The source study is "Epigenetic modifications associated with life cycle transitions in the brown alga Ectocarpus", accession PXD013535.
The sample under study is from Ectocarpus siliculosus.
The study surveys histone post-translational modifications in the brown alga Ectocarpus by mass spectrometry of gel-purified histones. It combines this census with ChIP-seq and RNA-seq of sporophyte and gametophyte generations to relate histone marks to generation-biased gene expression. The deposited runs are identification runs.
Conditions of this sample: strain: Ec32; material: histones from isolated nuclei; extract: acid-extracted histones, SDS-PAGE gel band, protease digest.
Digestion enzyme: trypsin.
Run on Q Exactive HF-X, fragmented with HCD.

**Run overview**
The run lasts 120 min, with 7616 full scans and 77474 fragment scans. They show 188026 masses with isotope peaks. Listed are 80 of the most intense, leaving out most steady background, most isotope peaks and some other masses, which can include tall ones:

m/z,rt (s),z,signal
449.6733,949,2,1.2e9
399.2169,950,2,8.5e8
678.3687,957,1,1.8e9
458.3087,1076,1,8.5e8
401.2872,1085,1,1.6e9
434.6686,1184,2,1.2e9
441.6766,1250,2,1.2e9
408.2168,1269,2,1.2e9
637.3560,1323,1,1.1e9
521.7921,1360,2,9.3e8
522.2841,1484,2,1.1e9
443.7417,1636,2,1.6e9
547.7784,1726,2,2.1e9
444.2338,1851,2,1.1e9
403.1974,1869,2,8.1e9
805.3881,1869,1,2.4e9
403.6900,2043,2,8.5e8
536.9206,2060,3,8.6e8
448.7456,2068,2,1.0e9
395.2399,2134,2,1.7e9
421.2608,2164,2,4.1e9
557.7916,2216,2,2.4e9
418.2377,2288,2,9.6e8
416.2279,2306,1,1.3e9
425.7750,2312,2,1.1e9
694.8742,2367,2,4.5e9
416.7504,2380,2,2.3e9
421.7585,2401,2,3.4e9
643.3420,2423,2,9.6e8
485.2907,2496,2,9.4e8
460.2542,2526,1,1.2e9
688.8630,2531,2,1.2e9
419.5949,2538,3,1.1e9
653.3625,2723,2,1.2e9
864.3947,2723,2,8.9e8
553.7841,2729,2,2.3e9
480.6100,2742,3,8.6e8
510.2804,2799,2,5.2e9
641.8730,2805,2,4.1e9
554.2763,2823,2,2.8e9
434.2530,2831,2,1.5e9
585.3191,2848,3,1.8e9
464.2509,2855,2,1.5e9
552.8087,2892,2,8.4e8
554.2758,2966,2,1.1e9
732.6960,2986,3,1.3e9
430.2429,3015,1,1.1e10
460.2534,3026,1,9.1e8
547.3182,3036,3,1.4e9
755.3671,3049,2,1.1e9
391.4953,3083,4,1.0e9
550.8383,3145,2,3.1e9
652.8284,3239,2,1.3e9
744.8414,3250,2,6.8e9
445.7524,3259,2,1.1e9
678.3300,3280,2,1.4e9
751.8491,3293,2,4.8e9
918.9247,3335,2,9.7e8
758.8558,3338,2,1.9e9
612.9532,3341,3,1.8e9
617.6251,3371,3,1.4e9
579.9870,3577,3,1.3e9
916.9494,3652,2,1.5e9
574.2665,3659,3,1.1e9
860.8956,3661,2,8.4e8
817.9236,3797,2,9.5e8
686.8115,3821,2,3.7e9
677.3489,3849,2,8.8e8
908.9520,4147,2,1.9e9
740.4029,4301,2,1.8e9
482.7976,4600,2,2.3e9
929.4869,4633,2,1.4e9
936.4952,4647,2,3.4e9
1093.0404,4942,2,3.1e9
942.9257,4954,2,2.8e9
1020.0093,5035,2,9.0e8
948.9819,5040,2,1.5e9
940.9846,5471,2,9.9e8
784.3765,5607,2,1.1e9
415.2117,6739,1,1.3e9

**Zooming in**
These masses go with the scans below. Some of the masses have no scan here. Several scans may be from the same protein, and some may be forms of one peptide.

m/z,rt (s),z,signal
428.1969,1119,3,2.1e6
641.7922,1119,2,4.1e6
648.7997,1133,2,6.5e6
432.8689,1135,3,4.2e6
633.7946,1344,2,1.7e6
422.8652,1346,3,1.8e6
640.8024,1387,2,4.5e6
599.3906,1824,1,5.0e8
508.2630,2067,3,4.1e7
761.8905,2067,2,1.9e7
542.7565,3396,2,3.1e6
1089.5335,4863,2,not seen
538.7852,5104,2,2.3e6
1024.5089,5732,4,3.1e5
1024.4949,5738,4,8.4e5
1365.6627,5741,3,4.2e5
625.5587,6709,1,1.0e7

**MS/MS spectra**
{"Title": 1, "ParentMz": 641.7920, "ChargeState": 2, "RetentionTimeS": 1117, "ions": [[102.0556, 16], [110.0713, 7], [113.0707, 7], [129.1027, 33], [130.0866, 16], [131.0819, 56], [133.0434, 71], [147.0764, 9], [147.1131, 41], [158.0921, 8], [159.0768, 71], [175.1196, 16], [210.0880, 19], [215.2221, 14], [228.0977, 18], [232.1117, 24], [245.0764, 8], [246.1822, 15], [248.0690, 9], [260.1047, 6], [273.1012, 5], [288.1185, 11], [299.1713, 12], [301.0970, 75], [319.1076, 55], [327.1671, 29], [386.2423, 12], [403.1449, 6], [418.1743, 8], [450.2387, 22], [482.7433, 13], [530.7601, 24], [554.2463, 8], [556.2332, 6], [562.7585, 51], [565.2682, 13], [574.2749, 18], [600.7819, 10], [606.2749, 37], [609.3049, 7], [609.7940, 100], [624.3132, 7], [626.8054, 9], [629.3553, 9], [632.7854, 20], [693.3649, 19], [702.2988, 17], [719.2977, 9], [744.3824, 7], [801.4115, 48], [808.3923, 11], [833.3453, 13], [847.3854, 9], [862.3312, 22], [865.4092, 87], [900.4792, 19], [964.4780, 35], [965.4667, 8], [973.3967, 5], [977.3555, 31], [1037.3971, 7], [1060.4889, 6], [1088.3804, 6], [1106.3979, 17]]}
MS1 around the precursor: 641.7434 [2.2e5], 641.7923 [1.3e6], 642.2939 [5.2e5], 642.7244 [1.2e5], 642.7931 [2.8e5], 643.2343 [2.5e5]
Best match: ASC[+57.0215]VGDKDGM[+15.9949]VK [0.99]
Peak assignments: 147.1131 y1 | 246.1822 y2 | 450.2387 y4 | 565.2682 y5 | 693.3649 y6 | 808.3923 y7 | 865.4092 y8 | 964.4780 y9 | 482.7433 y9++ | 562.7585 y10++ | 606.2749 y11++ | 159.0768 b2 | 319.1076 b3 | 418.1743 b4 | 833.3453 b8 | 1037.3971 b10 | 129.1027 y1-H2O | 130.0866 y1-NH3 | 386.2423 y4-CH4SO | 801.4115 y8-CH4SO | 900.4792 y9-CH4SO | 530.7601 y10-CH4SO++ | 554.2463 y10-NH3++ | 574.2749 y11-CH4SO++ | 301.0970 b3-H2O | 131.0819 a2 | 609.7940 precursor-CH4SO++ | 632.7854 precursor-H2O++ | 232.1117 internal C[+57.0215]V-CO | 248.0690 internal SC[+57.0215] | 260.1047 internal C[+57.0215]V | 133.0434 immonium C(cam)

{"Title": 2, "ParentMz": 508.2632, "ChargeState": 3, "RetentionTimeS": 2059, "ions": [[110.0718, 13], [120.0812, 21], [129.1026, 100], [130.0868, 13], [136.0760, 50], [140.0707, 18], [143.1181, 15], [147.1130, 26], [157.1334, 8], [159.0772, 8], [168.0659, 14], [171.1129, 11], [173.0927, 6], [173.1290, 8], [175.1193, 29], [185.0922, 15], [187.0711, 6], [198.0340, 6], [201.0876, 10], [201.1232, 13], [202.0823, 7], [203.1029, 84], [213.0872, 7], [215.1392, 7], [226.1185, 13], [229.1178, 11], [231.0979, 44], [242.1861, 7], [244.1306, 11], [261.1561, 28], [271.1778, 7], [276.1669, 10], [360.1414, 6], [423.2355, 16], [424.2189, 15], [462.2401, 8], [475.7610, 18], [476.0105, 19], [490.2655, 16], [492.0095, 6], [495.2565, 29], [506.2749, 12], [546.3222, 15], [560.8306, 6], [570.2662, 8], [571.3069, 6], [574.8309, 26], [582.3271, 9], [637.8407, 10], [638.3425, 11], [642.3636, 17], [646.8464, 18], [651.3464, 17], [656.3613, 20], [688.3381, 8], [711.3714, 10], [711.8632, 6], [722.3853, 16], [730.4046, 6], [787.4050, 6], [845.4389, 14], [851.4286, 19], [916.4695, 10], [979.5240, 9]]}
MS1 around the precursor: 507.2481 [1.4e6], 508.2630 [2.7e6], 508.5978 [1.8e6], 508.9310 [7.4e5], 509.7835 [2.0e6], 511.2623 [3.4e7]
Best match: TEEALKEAGVAYNK [0.99]
Peak assignments: 147.1130 y1 | 261.1561 y2 | 424.2189 y3 | 495.2565 y4 | 651.3464 y6 | 722.3853 y7 | 851.4286 y8 | 979.5240 y9 | 490.2655 y9++ | 582.3271 y11++ | 646.8464 y12++ | 711.3714 y13++ | 231.0979 b2 | 360.1414 b3 | 129.1026 y1-H2O | 130.0868 y1-NH3 | 244.1306 y2-NH3 | 637.8407 y12-H2O++ | 213.0872 b2-H2O | 203.1029 a2 | 143.1181 internal VA-CO | 171.1129 internal VA | 173.0927 internal EA-CO | 201.0876 internal EA | 242.1861 internal LK | 136.0760 immonium Y | 638.3425 y12-H2O++ 13C

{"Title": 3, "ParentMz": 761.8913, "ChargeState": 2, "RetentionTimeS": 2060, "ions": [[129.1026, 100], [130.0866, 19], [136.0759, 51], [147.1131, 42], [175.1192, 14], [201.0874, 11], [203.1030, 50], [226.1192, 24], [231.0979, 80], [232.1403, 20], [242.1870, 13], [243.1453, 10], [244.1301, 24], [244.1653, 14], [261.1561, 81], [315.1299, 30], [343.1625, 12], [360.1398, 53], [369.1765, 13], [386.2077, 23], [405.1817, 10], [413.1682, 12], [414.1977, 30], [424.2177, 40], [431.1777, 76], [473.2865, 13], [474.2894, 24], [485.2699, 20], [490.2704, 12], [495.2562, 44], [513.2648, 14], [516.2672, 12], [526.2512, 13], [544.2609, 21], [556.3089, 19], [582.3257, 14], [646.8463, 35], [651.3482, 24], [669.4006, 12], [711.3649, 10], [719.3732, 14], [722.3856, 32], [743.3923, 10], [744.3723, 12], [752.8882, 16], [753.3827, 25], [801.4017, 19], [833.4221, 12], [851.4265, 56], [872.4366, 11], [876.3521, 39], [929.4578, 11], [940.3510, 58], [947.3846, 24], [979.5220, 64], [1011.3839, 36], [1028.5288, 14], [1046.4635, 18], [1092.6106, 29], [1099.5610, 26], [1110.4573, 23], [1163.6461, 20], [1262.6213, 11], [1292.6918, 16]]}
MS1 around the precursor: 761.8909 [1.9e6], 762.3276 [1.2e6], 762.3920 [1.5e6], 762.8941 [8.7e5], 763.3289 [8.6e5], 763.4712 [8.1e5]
Same neutral mass as scan 2, at another charge and at about the same time. Shared peaks include that scan's y6, y7, y8, y9, y9++, y11++, y12++ and y13++.
Best match: TEEALKEAGVAYNK [0.99]
Peak assignments: 147.1131 y1 | 261.1561 y2 | 424.2177 y3 | 495.2562 y4 | 651.3482 y6 | 722.3856 y7 | 851.4265 y8 | 979.5220 y9 | 490.2704 y9++ | 1092.6106 y10 | 1163.6461 y11 | 582.3257 y11++ | 1292.6918 y12 | 646.8463 y12++ | 711.3649 y13++ | 231.0979 b2 | 360.1398 b3 | 431.1777 b4 | 544.2609 b5 | 801.4017 b7 | 872.4366 b8 | 929.4578 b9 | 1028.5288 b10 | 1099.5610 b11 | 1262.6213 b12 | 129.1026 y1-H2O | 130.0866 y1-NH3 | 243.1453 y2-H2O | 244.1301 y2-NH3 | 833.4221 y8-H2O | 413.1682 b4-H2O | 526.2512 b5-H2O | 203.1030 a2 | 516.2672 a5 | 752.8882 precursor-H2O++ | 753.3827 precursor-NH3++ | 201.0874 internal EA | 242.1870 internal LK | 136.0759 immonium Y
Likely co-fragmented peptide: AGADVVAPSDM[+15.9949]M[+15.9949]DGR [z=2] - 175.1192 y1 | 232.1403 y2 | 315.1299 b4 | 414.1977 b5 | 513.2648 b6 | 940.3510 y8 | 1011.3839 y9 | 1110.4573 y10

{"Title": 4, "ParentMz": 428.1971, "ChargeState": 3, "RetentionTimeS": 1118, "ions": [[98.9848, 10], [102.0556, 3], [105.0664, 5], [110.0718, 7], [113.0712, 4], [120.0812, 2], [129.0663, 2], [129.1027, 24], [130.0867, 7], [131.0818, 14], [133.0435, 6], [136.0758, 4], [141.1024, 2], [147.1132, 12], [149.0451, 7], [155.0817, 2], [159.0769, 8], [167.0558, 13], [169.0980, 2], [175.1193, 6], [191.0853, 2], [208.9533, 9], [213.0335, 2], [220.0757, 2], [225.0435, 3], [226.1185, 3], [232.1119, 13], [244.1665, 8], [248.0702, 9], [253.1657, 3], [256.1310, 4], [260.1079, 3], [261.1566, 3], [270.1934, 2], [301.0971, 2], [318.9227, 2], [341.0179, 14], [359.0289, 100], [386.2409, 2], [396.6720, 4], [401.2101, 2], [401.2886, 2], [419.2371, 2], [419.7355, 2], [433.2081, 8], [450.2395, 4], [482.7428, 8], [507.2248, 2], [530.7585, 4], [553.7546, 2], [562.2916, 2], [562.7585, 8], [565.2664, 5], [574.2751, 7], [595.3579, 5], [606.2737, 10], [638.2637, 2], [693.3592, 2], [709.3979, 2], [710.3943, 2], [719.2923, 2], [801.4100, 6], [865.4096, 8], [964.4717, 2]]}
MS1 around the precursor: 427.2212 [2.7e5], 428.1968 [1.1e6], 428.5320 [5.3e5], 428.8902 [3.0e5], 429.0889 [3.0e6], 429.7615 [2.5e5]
Same neutral mass as scan 1, at another charge and at about the same time. The peaks in common include scan 1's y4, y5, y6, y8, y9, y9++, y10++ and y11++.
Best match: ASC[+57.0215]VGDKDGM[+15.9949]VK [0.99]
Peak assignments: 147.1132 y1 | 450.2395 y4 | 565.2664 y5 | 693.3592 y6 | 865.4096 y8 | 433.2081 y8++ | 964.4717 y9 | 482.7428 y9++ | 562.7585 y10++ | 606.2737 y11++ | 159.0769 b2 | 129.1027 y1-H2O | 130.0867 y1-NH3 | 386.2409 y4-CH4SO | 801.4100 y8-CH4SO | 401.2101 y8-CH4SO++ | 530.7585 y10-CH4SO++ | 553.7546 y10-H2O++ | 574.2751 y11-CH4SO++ | 301.0971 b3-H2O | 131.0818 a2 | 133.0435 immonium C(cam)

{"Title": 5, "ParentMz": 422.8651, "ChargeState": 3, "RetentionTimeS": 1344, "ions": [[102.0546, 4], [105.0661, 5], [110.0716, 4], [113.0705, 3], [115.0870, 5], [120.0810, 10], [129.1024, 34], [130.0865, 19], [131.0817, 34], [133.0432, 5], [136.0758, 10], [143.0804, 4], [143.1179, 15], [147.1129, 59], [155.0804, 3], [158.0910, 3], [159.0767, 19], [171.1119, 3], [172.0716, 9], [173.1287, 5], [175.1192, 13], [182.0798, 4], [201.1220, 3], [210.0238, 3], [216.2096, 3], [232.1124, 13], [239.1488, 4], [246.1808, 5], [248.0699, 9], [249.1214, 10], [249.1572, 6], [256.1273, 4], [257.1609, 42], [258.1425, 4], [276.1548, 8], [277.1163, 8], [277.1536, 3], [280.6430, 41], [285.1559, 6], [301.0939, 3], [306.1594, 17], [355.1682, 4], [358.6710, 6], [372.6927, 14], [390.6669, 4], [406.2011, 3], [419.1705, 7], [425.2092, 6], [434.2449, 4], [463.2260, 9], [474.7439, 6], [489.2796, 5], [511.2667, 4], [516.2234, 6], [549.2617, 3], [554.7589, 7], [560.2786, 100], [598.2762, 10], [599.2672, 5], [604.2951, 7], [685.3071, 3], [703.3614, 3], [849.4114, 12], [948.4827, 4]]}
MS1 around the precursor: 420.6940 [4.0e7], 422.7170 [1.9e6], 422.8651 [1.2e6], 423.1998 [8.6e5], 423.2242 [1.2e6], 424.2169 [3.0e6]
Against scan 1, this peptide measures about 16.00 Da lighter. The peaks in common include that scan's b2, y1 and y2. Shifted by that mass, divided by the ion's charge: scan 1's y4 to 434.2449, y5 to 549.2617, y8 to 849.4114, y9 to 948.4827, y9++ to 474.7439.
Best match: ASC[+57.0215]VGDKDGMVK [0.99]
Peak assignments: 147.1129 y1 | 246.1808 y2 | 434.2449 y4 | 549.2617 y5 | 849.4114 y8 | 425.2092 y8++ | 948.4827 y9 | 474.7439 y9++ | 554.7589 y10++ | 598.2762 y11++ | 159.0767 b2 | 129.1024 y1-H2O | 130.0865 y1-NH3 | 301.0939 b3-H2O | 131.0817 a2 | 133.0432 immonium C(cam)

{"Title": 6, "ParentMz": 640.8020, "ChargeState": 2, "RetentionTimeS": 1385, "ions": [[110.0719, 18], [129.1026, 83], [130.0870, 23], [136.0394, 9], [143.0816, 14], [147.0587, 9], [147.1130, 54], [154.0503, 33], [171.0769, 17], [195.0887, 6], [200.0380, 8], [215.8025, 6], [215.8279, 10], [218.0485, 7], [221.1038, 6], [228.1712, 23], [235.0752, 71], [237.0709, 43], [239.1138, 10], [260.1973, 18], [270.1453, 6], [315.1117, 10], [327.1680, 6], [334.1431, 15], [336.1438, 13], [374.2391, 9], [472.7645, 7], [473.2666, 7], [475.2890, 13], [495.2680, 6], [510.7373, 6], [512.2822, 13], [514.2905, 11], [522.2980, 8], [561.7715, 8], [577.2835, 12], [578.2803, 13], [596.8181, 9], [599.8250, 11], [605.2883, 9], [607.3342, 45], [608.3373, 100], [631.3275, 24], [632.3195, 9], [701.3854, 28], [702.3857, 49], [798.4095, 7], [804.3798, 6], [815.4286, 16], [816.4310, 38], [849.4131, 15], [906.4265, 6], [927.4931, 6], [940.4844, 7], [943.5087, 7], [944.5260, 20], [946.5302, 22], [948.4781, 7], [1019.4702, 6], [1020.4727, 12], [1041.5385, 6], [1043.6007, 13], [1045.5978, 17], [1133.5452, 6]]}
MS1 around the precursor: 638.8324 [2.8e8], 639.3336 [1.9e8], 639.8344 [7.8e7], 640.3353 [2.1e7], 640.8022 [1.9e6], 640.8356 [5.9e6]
Best match: ASC[+71.0371]VGDKDGMVK [0.40]
Peak assignments: 147.1130 y1 | 849.4131 y8 | 948.4781 y9 | 561.7715 y10++ | 605.2883 y11++ | 129.1026 y1-H2O | 130.0870 y1-NH3 | 228.1712 y2-H2O | 315.1117 b3-H2O

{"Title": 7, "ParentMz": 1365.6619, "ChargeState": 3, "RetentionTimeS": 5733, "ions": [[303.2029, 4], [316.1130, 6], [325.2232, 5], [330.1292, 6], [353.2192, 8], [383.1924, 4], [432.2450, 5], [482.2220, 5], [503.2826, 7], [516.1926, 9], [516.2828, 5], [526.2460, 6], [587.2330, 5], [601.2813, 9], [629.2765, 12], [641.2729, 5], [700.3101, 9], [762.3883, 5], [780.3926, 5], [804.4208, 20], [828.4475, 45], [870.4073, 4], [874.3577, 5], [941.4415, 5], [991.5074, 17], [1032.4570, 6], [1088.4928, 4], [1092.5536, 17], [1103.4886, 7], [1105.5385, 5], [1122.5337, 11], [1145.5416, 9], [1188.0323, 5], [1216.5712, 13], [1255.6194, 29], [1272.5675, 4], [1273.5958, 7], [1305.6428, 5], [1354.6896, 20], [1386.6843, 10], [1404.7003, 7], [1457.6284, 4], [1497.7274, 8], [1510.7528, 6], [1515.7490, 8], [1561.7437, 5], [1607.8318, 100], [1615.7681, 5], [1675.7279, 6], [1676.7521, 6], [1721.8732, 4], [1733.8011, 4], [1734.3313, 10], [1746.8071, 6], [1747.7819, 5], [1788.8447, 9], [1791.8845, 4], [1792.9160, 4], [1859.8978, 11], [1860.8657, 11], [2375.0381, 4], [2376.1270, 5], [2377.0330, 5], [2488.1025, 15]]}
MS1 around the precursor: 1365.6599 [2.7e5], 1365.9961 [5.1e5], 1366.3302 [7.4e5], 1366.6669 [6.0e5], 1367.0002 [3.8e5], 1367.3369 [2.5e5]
Best match: AEEEGIAC[+71.0371]VEGIAGFAGHVNYDAIPGVVYTYPEVAEVGK [0.40]
Peak assignments: 303.2029 y3 | 432.2450 y4 | 503.2826 y5 | 828.4475 y8 | 991.5074 y9 | 1092.5536 y10 | 1255.6194 y11 | 1354.6896 y12 | 1607.8318 y15 | 804.4208 y15++ | 330.1292 b3 | 516.1926 b5 | 629.2765 b6 | 700.3101 b7 | 874.3577 b8 | 1272.5675 b12 | 2375.0381 b23 | 1188.0323 b23++ | 601.2813 a6 | 316.1130 internal EEG | 353.2192 internal PGVV | 516.2828 internal PGVVY | 526.2460 internal PEVAE

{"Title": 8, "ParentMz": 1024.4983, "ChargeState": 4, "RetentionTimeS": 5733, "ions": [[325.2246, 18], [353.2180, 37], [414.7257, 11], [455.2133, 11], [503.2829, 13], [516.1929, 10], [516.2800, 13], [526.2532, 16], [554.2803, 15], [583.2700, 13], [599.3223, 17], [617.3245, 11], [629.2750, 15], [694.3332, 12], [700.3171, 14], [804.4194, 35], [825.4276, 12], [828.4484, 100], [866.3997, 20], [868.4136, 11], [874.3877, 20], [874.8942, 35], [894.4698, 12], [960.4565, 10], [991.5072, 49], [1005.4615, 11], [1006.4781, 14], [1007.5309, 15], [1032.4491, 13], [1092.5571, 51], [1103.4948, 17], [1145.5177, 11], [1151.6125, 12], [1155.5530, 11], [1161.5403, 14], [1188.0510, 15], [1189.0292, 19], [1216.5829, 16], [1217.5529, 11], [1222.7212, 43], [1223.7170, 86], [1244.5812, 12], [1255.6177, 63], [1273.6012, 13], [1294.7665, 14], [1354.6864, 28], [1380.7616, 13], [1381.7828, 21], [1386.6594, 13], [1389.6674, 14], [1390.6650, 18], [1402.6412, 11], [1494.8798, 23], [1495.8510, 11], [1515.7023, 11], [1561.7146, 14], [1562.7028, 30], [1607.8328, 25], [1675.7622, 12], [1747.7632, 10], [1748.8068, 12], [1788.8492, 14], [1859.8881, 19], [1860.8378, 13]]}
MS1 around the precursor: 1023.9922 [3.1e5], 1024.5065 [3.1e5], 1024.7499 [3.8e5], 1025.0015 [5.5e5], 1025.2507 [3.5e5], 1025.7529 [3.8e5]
Best match: AEEEGIAC[+57.0215]VEGIAGFAGHVNYD[+14.0157]AIPGVVYTYPEVAEVGK [0.20]; AEEEGIAC[+57.0215]VE[+14.0157]GIAGFAGHVNYDAIPGVVYTYPEVAEVGK [0.15]
Peak assignments (best match): 503.2829 y5 | 828.4484 y8 | 414.7257 y8++ | 991.5072 y9 | 1092.5571 y10 | 1255.6177 y11 | 1354.6864 y12 | 1607.8328 y15 | 804.4194 y15++ | 516.1929 b5 | 629.2750 b6 | 700.3171 b7 | 1188.0510 b23++ | 1244.5812 b24++ | 353.2180 internal PGVV | 516.2800 internal PGVVY | 526.2532 internal PEVAE

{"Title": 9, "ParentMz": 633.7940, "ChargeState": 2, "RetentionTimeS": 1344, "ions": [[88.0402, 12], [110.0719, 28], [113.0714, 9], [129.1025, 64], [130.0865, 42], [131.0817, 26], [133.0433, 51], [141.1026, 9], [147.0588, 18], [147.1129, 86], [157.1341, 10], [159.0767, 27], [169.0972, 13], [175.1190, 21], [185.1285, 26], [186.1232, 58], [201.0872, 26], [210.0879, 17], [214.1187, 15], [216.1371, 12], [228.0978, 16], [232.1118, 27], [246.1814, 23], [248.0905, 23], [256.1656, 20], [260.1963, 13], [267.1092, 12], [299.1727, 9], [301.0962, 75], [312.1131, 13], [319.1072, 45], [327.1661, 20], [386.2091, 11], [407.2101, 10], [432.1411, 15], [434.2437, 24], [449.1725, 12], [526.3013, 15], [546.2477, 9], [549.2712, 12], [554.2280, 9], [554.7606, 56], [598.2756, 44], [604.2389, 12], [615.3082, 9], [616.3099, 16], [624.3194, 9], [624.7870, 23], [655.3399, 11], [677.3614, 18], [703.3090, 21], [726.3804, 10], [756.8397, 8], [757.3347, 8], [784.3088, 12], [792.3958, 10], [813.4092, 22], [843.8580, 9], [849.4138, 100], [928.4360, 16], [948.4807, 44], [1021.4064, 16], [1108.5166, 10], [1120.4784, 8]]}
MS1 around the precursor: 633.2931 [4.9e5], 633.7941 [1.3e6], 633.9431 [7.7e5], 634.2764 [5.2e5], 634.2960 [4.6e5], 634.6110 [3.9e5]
Same neutral mass as scan 5, at another charge and at about the same time. Recurring here: that scan's y1, y2, y4, y5, y8, y9, y10++ and y11++.
Best match: ASC[+57.0215]VGDKDGMVK [0.99]
Peak assignments: 147.1129 y1 | 246.1814 y2 | 434.2437 y4 | 549.2712 y5 | 677.3614 y6 | 792.3958 y7 | 849.4138 y8 | 948.4807 y9 | 1108.5166 y10 | 554.7606 y10++ | 598.2756 y11++ | 159.0767 b2 | 319.1072 b3 | 1021.4064 b10 | 1120.4784 b11 | 129.1025 y1-H2O | 130.0865 y1-NH3 | 546.2477 y10-NH3++ | 301.0962 b3-H2O | 131.0817 a2 | 624.7870 precursor-H2O++ | 88.0402 immonium D | 133.0433 immonium C(cam)

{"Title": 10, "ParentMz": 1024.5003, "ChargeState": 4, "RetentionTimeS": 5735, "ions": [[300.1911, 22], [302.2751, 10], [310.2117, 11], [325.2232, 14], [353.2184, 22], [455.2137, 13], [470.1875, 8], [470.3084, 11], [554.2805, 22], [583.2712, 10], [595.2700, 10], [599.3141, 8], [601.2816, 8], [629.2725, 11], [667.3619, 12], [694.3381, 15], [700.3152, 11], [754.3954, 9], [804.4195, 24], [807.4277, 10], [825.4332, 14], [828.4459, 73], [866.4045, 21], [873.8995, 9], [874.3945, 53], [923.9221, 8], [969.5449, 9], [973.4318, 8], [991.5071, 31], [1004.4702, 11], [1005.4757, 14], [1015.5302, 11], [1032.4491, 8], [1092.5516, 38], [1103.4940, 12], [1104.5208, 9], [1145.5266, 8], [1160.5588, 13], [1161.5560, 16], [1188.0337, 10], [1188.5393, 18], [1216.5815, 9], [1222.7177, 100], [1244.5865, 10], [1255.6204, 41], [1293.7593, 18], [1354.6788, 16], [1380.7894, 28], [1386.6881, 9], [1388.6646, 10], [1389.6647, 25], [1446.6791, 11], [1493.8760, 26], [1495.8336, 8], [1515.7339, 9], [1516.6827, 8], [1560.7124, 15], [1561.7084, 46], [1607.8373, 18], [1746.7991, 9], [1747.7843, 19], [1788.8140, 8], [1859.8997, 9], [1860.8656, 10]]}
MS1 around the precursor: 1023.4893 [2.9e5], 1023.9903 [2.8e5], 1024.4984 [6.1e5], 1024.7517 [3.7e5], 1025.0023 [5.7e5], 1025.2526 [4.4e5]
Best match: AEEEGIAC[+71.0371]VEGIAGFAGHVNYDAIPGVVYTYPEVAEVGK [0.35]
Peak assignments: 828.4459 y8 | 991.5071 y9 | 1092.5516 y10 | 1255.6204 y11 | 1354.6788 y12 | 1607.8373 y15 | 804.4195 y15++ | 629.2725 b6 | 700.3152 b7 | 973.4318 b9 | 1188.0337 b23++ | 1244.5865 b24++ | 1004.4702 b20-H2O++ | 601.2816 a6 | 353.2184 internal PGVV | 1188.5393 b23++ 13C

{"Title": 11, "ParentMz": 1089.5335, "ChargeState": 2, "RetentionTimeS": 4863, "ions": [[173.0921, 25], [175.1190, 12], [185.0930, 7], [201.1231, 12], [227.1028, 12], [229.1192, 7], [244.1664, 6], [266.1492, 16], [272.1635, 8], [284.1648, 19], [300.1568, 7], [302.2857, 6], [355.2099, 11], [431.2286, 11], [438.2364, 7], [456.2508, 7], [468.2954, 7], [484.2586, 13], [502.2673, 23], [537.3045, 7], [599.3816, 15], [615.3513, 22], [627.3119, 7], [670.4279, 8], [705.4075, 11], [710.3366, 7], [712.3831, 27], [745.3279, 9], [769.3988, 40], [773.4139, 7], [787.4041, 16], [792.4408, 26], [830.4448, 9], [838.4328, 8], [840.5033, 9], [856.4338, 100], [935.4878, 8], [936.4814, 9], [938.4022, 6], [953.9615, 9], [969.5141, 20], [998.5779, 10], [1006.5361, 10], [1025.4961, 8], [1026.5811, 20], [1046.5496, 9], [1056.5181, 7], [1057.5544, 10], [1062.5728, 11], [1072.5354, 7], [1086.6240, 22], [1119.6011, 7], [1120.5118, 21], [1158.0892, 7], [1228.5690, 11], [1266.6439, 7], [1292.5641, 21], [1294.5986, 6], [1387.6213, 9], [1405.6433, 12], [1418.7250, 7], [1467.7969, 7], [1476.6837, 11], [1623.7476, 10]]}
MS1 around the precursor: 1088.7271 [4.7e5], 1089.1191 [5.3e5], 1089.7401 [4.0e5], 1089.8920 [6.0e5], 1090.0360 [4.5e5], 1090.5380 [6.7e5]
Best match: TAVPSVFAIGDC[+47.9847]ISGPM[+15.9949]LAHK [0.80]; TAVPSVFAIGDC[+47.9847]ISGP[+15.9949]MLAHK [0.05]
Peak assignments (best match): 355.2099 y3 | 468.2954 y4 | 712.3831 y6 | 769.3988 y7 | 856.4338 y8 | 969.5141 y9 | 1120.5118 y10 | 1292.5641 y12 | 1405.6433 y13 | 1476.6837 y14 | 1623.7476 y15 | 953.9615 y18++ | 173.0921 b2 | 272.1635 b3 | 456.2508 b5 | 773.4139 b8 | 705.4075 y7-CH4SO | 792.4408 y8-CH4SO | 838.4328 y8-H2O | 1056.5181 y10-CH4SO | 1228.5690 y12-CH4SO | 1387.6213 y13-H2O | 438.2364 b5-H2O | 537.3045 b6-H2O | 244.1664 a3 | 185.0930 internal PS | 201.1231 internal IS | 431.2286 internal PSVF | 502.2673 internal PSVFA | 615.3513 internal PSVFAI

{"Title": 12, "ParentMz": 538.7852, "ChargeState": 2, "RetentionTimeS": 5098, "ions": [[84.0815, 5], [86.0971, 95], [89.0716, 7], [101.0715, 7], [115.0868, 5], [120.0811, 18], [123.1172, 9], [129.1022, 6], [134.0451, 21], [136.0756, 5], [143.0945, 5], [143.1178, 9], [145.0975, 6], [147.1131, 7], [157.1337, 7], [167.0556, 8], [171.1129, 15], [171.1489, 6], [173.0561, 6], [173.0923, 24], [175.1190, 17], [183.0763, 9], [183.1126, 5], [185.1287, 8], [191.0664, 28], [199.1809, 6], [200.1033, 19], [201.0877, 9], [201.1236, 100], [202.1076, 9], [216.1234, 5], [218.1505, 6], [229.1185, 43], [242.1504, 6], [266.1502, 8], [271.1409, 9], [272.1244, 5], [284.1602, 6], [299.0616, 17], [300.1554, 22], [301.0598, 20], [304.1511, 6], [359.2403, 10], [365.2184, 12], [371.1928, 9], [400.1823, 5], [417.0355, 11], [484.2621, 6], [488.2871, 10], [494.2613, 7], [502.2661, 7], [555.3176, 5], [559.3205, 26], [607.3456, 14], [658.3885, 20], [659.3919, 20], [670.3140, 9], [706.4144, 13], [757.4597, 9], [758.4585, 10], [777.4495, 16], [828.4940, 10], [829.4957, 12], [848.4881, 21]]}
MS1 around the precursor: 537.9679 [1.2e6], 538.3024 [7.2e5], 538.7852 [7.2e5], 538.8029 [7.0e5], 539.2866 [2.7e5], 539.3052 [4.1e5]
Best match: TAVPSVFAIGD [0.70]
Peak assignments: 134.0451 y1 | 191.0664 y2 | 304.1511 y3 | 173.0923 b2 | 555.3176 b6 | 173.0561 y2-H2O | 145.0975 a2 | 242.1504 internal AIG | 266.1502 internal VPS-H2O | 284.1602 internal VPS | 502.2661 internal PSVFA | 86.0971 immonium L/I | 120.0811 immonium F

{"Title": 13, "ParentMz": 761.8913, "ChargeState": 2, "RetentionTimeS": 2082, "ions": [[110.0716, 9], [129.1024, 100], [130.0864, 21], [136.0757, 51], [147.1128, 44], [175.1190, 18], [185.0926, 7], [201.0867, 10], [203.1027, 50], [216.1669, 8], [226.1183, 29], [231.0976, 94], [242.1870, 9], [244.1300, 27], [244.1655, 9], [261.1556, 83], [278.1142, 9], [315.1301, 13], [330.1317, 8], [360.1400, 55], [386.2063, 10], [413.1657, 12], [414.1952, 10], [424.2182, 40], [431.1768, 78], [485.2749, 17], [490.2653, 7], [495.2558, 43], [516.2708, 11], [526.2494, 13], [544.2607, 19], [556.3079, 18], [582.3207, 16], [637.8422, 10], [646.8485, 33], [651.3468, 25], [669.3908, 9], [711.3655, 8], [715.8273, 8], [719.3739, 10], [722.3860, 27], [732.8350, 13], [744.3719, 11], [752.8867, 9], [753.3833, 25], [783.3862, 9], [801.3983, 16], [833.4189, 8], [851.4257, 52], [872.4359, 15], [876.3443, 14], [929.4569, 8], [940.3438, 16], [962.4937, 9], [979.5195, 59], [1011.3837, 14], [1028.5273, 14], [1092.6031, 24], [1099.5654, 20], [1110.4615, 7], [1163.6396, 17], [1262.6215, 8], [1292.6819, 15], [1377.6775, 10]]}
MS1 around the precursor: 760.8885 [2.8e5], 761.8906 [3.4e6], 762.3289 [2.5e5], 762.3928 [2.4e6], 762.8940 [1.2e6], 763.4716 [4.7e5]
Same precursor as scan 3 and at about the same time. Shared peaks include scan 3's y9, y9++, y10, y11, y11++, y12, y12++ and y13++.
Best match: TEEALKEAGVAYNK [0.99]
Peak assignments: 147.1128 y1 | 261.1556 y2 | 424.2182 y3 | 495.2558 y4 | 651.3468 y6 | 722.3860 y7 | 851.4257 y8 | 979.5195 y9 | 490.2653 y9++ | 1092.6031 y10 | 1163.6396 y11 | 582.3207 y11++ | 1292.6819 y12 | 646.8485 y12++ | 711.3655 y13++ | 231.0976 b2 | 360.1400 b3 | 431.1768 b4 | 544.2607 b5 | 801.3983 b7 | 872.4359 b8 | 929.4569 b9 | 1028.5273 b10 | 1099.5654 b11 | 1262.6215 b12 | 129.1024 y1-H2O | 130.0864 y1-NH3 | 244.1300 y2-NH3 | 833.4189 y8-H2O | 962.4937 y9-NH3 | 637.8422 y12-H2O++ | 413.1657 b4-H2O | 526.2494 b5-H2O | 783.3862 b7-H2O | 203.1027 a2 | 752.8867 precursor-H2O++ | 753.3833 precursor-NH3++ | 201.0867 internal EA | 242.1870 internal LK | 278.1142 internal YN | 330.1317 internal EEA | 386.2063 internal KEAG | 136.0757 immonium Y
Likely co-fragmented peptide: AGADVVAPSDM[+15.9949]M[+15.9949]DGR [z=2] - 175.1190 y1 | 315.1301 b4 | 414.1952 b5 | 940.3438 y8 | 1011.3837 y9 | 1110.4615 y10

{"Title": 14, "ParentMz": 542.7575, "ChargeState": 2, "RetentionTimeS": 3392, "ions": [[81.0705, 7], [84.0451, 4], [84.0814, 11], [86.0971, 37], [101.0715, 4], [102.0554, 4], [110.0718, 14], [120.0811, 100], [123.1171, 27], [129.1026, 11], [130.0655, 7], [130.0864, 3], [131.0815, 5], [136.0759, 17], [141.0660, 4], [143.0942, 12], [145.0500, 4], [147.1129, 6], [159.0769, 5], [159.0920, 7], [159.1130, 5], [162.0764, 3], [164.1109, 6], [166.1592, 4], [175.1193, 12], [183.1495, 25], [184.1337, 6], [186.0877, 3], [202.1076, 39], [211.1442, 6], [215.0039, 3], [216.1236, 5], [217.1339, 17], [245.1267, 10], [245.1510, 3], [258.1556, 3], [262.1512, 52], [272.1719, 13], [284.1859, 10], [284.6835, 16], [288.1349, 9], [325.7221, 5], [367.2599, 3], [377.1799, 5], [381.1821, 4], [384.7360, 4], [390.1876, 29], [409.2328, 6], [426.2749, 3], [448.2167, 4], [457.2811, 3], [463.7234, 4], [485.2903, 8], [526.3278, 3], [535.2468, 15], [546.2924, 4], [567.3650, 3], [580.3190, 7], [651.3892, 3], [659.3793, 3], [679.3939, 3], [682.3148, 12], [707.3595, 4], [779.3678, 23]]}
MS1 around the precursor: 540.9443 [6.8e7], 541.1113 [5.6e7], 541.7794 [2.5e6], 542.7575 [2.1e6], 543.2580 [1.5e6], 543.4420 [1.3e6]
Best match: GTFPFSAN[+0.9840]SR [0.99]
Peak assignments: 175.1193 y1 | 262.1512 y2 | 377.1799 y3 | 448.2167 y4 | 535.2468 y5 | 682.3148 y6 | 779.3678 y7 | 390.1876 y7++ | 463.7234 y8++ | 159.0769 b2 | 245.1267 y2-NH3 | 381.1821 y7-H2O++ | 141.0660 b2-H2O | 288.1349 b3-H2O | 131.0815 a2 | 120.0811 immonium F

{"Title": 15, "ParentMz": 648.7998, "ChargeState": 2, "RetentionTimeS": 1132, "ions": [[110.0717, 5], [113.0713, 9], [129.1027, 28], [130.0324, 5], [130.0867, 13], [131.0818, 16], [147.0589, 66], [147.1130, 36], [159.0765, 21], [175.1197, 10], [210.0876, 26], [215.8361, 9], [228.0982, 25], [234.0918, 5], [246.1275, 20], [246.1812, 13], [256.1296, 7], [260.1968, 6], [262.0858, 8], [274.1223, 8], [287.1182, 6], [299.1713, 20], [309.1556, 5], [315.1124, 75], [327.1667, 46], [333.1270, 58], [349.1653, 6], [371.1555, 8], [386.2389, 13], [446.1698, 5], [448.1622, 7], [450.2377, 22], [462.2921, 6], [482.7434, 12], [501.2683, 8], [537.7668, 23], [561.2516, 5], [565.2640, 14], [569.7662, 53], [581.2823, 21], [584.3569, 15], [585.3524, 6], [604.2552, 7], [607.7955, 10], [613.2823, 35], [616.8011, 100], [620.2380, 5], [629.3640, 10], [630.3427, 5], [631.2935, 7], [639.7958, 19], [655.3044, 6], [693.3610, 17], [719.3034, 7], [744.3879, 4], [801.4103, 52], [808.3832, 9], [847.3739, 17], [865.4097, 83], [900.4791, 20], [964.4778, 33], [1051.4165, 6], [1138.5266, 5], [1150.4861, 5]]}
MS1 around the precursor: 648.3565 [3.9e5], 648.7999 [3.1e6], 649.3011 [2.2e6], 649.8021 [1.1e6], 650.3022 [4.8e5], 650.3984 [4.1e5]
Compared with scan 4, this peptide measures about 14.02 Da heavier. The peaks in common include scan 4's b2, y1, y4, y5, y6, y8, y9 and y9++. Shifted by that mass, divided by the ion's charge: that scan's y10++ to 569.7662, y11++ to 613.2823.
Best match: ASC[+71.0371]VGDKDGM[+15.9949]VK [0.90]
Peak assignments: 147.1130 y1 | 246.1812 y2 | 450.2377 y4 | 565.2640 y5 | 693.3610 y6 | 808.3832 y7 | 865.4097 y8 | 964.4778 y9 | 482.7434 y9++ | 1138.5266 y10 | 569.7662 y10++ | 613.2823 y11++ | 159.0765 b2 | 333.1270 b3 | 1051.4165 b10 | 1150.4861 b11 | 129.1027 y1-H2O | 130.0867 y1-NH3 | 386.2389 y4-CH4SO | 501.2683 y5-CH4SO | 629.3640 y6-CH4SO | 744.3879 y7-CH4SO | 801.4103 y8-CH4SO | 900.4791 y9-CH4SO | 537.7668 y10-CH4SO++ | 561.2516 y10-NH3++ | 581.2823 y11-CH4SO++ | 315.1124 b3-H2O | 131.0818 a2 | 616.8011 precursor-CH4SO++ | 639.7958 precursor-H2O++ | 234.0918 internal SC[+71.0371]-CO | 246.1275 internal C[+71.0371]V-CO | 262.0858 internal SC[+71.0371] | 274.1223 internal C[+71.0371]V | 446.1698 internal C[+71.0371]VGD

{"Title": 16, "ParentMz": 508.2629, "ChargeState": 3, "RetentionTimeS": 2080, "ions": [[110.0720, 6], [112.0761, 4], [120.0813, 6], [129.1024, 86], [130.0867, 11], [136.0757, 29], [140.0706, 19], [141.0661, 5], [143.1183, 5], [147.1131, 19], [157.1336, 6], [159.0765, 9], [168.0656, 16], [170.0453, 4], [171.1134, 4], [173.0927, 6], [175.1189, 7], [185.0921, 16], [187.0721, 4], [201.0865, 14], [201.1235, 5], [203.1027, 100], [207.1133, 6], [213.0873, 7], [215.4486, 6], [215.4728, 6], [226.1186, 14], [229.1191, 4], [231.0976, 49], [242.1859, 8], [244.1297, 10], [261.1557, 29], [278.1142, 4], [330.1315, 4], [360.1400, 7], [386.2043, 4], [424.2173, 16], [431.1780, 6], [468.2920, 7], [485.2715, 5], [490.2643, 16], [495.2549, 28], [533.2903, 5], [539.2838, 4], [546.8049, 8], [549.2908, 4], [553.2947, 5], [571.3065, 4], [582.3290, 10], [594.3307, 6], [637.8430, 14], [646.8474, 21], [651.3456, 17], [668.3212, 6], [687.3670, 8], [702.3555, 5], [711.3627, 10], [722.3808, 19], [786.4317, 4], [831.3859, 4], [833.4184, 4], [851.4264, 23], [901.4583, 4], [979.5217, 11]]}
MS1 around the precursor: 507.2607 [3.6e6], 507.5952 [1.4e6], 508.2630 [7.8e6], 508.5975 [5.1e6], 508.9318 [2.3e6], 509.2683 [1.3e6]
The same precursor as scan 2 and at about the same time. Recurring here: scan 2's y6, y7, y8, y9, y9++, y11++, y12++ and y13++.
Best match: TEEALKEAGVAYNK [0.99]
Peak assignments: 147.1131 y1 | 261.1557 y2 | 424.2173 y3 | 495.2549 y4 | 594.3307 y5 | 651.3456 y6 | 722.3808 y7 | 851.4264 y8 | 979.5217 y9 | 490.2643 y9++ | 546.8049 y10++ | 582.3290 y11++ | 646.8474 y12++ | 711.3627 y13++ | 231.0976 b2 | 360.1400 b3 | 431.1780 b4 | 129.1024 y1-H2O | 130.0867 y1-NH3 | 244.1297 y2-NH3 | 833.4184 y8-H2O | 637.8430 y12-H2O++ | 702.3555 y13-H2O++ | 213.0873 b2-H2O | 203.1027 a2 | 143.1183 internal VA-CO | 171.1134 internal VA | 173.0927 internal EA-CO | 201.0865 internal EA | 242.1859 internal LK | 278.1142 internal YN | 330.1315 internal EEA | 386.2043 internal KEAG | 136.0757 immonium Y

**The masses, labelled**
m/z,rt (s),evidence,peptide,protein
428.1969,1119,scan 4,ASC[+57.0215]VGDKDGM[+15.9949]VK,GCSL
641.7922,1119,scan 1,ASC[+57.0215]VGDKDGM[+15.9949]VK,GCSL
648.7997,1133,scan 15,ASC[+71.0371]VGDKDGM[+15.9949]VK,GCSL
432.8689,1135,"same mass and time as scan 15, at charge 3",ASC[+71.0371]VGDKDGM[+15.9949]VK,GCSL
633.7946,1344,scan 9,ASC[+57.0215]VGDKDGMVK,GCSL
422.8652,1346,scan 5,ASC[+57.0215]VGDKDGMVK,GCSL
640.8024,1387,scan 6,ASC[+71.0371]VGDKDGMVK (only a guess),"GCSL, if the peptide is right"
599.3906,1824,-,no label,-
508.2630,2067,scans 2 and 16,TEEALKEAGVAYNK,GCSL
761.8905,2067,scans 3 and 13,TEEALKEAGVAYNK,GCSL
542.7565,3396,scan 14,GTFPFSAN[+0.9840]SR,GCSL
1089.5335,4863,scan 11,TAVPSVFAIGDC[+47.9847]ISGPM[+15.9949]LAHK (site uncertain),GCSL
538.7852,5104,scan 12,TAVPSVFAIGD (uncertain),"GCSL, if the peptide is right"
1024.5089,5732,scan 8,AEEEGIAC[+57.0215]VEGIAGFAGHVNYD[+14.0157]AIPGVVYTYPEVAEVGK (only a guess),"GCSL, if the peptide is right"
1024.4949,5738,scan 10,AEEEGIAC[+71.0371]VEGIAGFAGHVNYDAIPGVVYTYPEVAEVGK (only a guess),"GCSL, if the peptide is right"
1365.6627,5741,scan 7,AEEEGIAC[+71.0371]VEGIAGFAGHVNYDAIPGVVYTYPEVAEVGK (only a guess),"GCSL, if the peptide is right"
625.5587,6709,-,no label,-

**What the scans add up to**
- Scans 1, 2, 3, 4, 5, 9, 11, 13, 14, 15 and 16: 4 peptides of Dihydrolipoyl dehydrogenase (GCSL, D8LBF4). These scans cover residues 339-359 and 399-434 of its 502 residues. Scans 6, 7, 8, 10 and 12 may belong here too.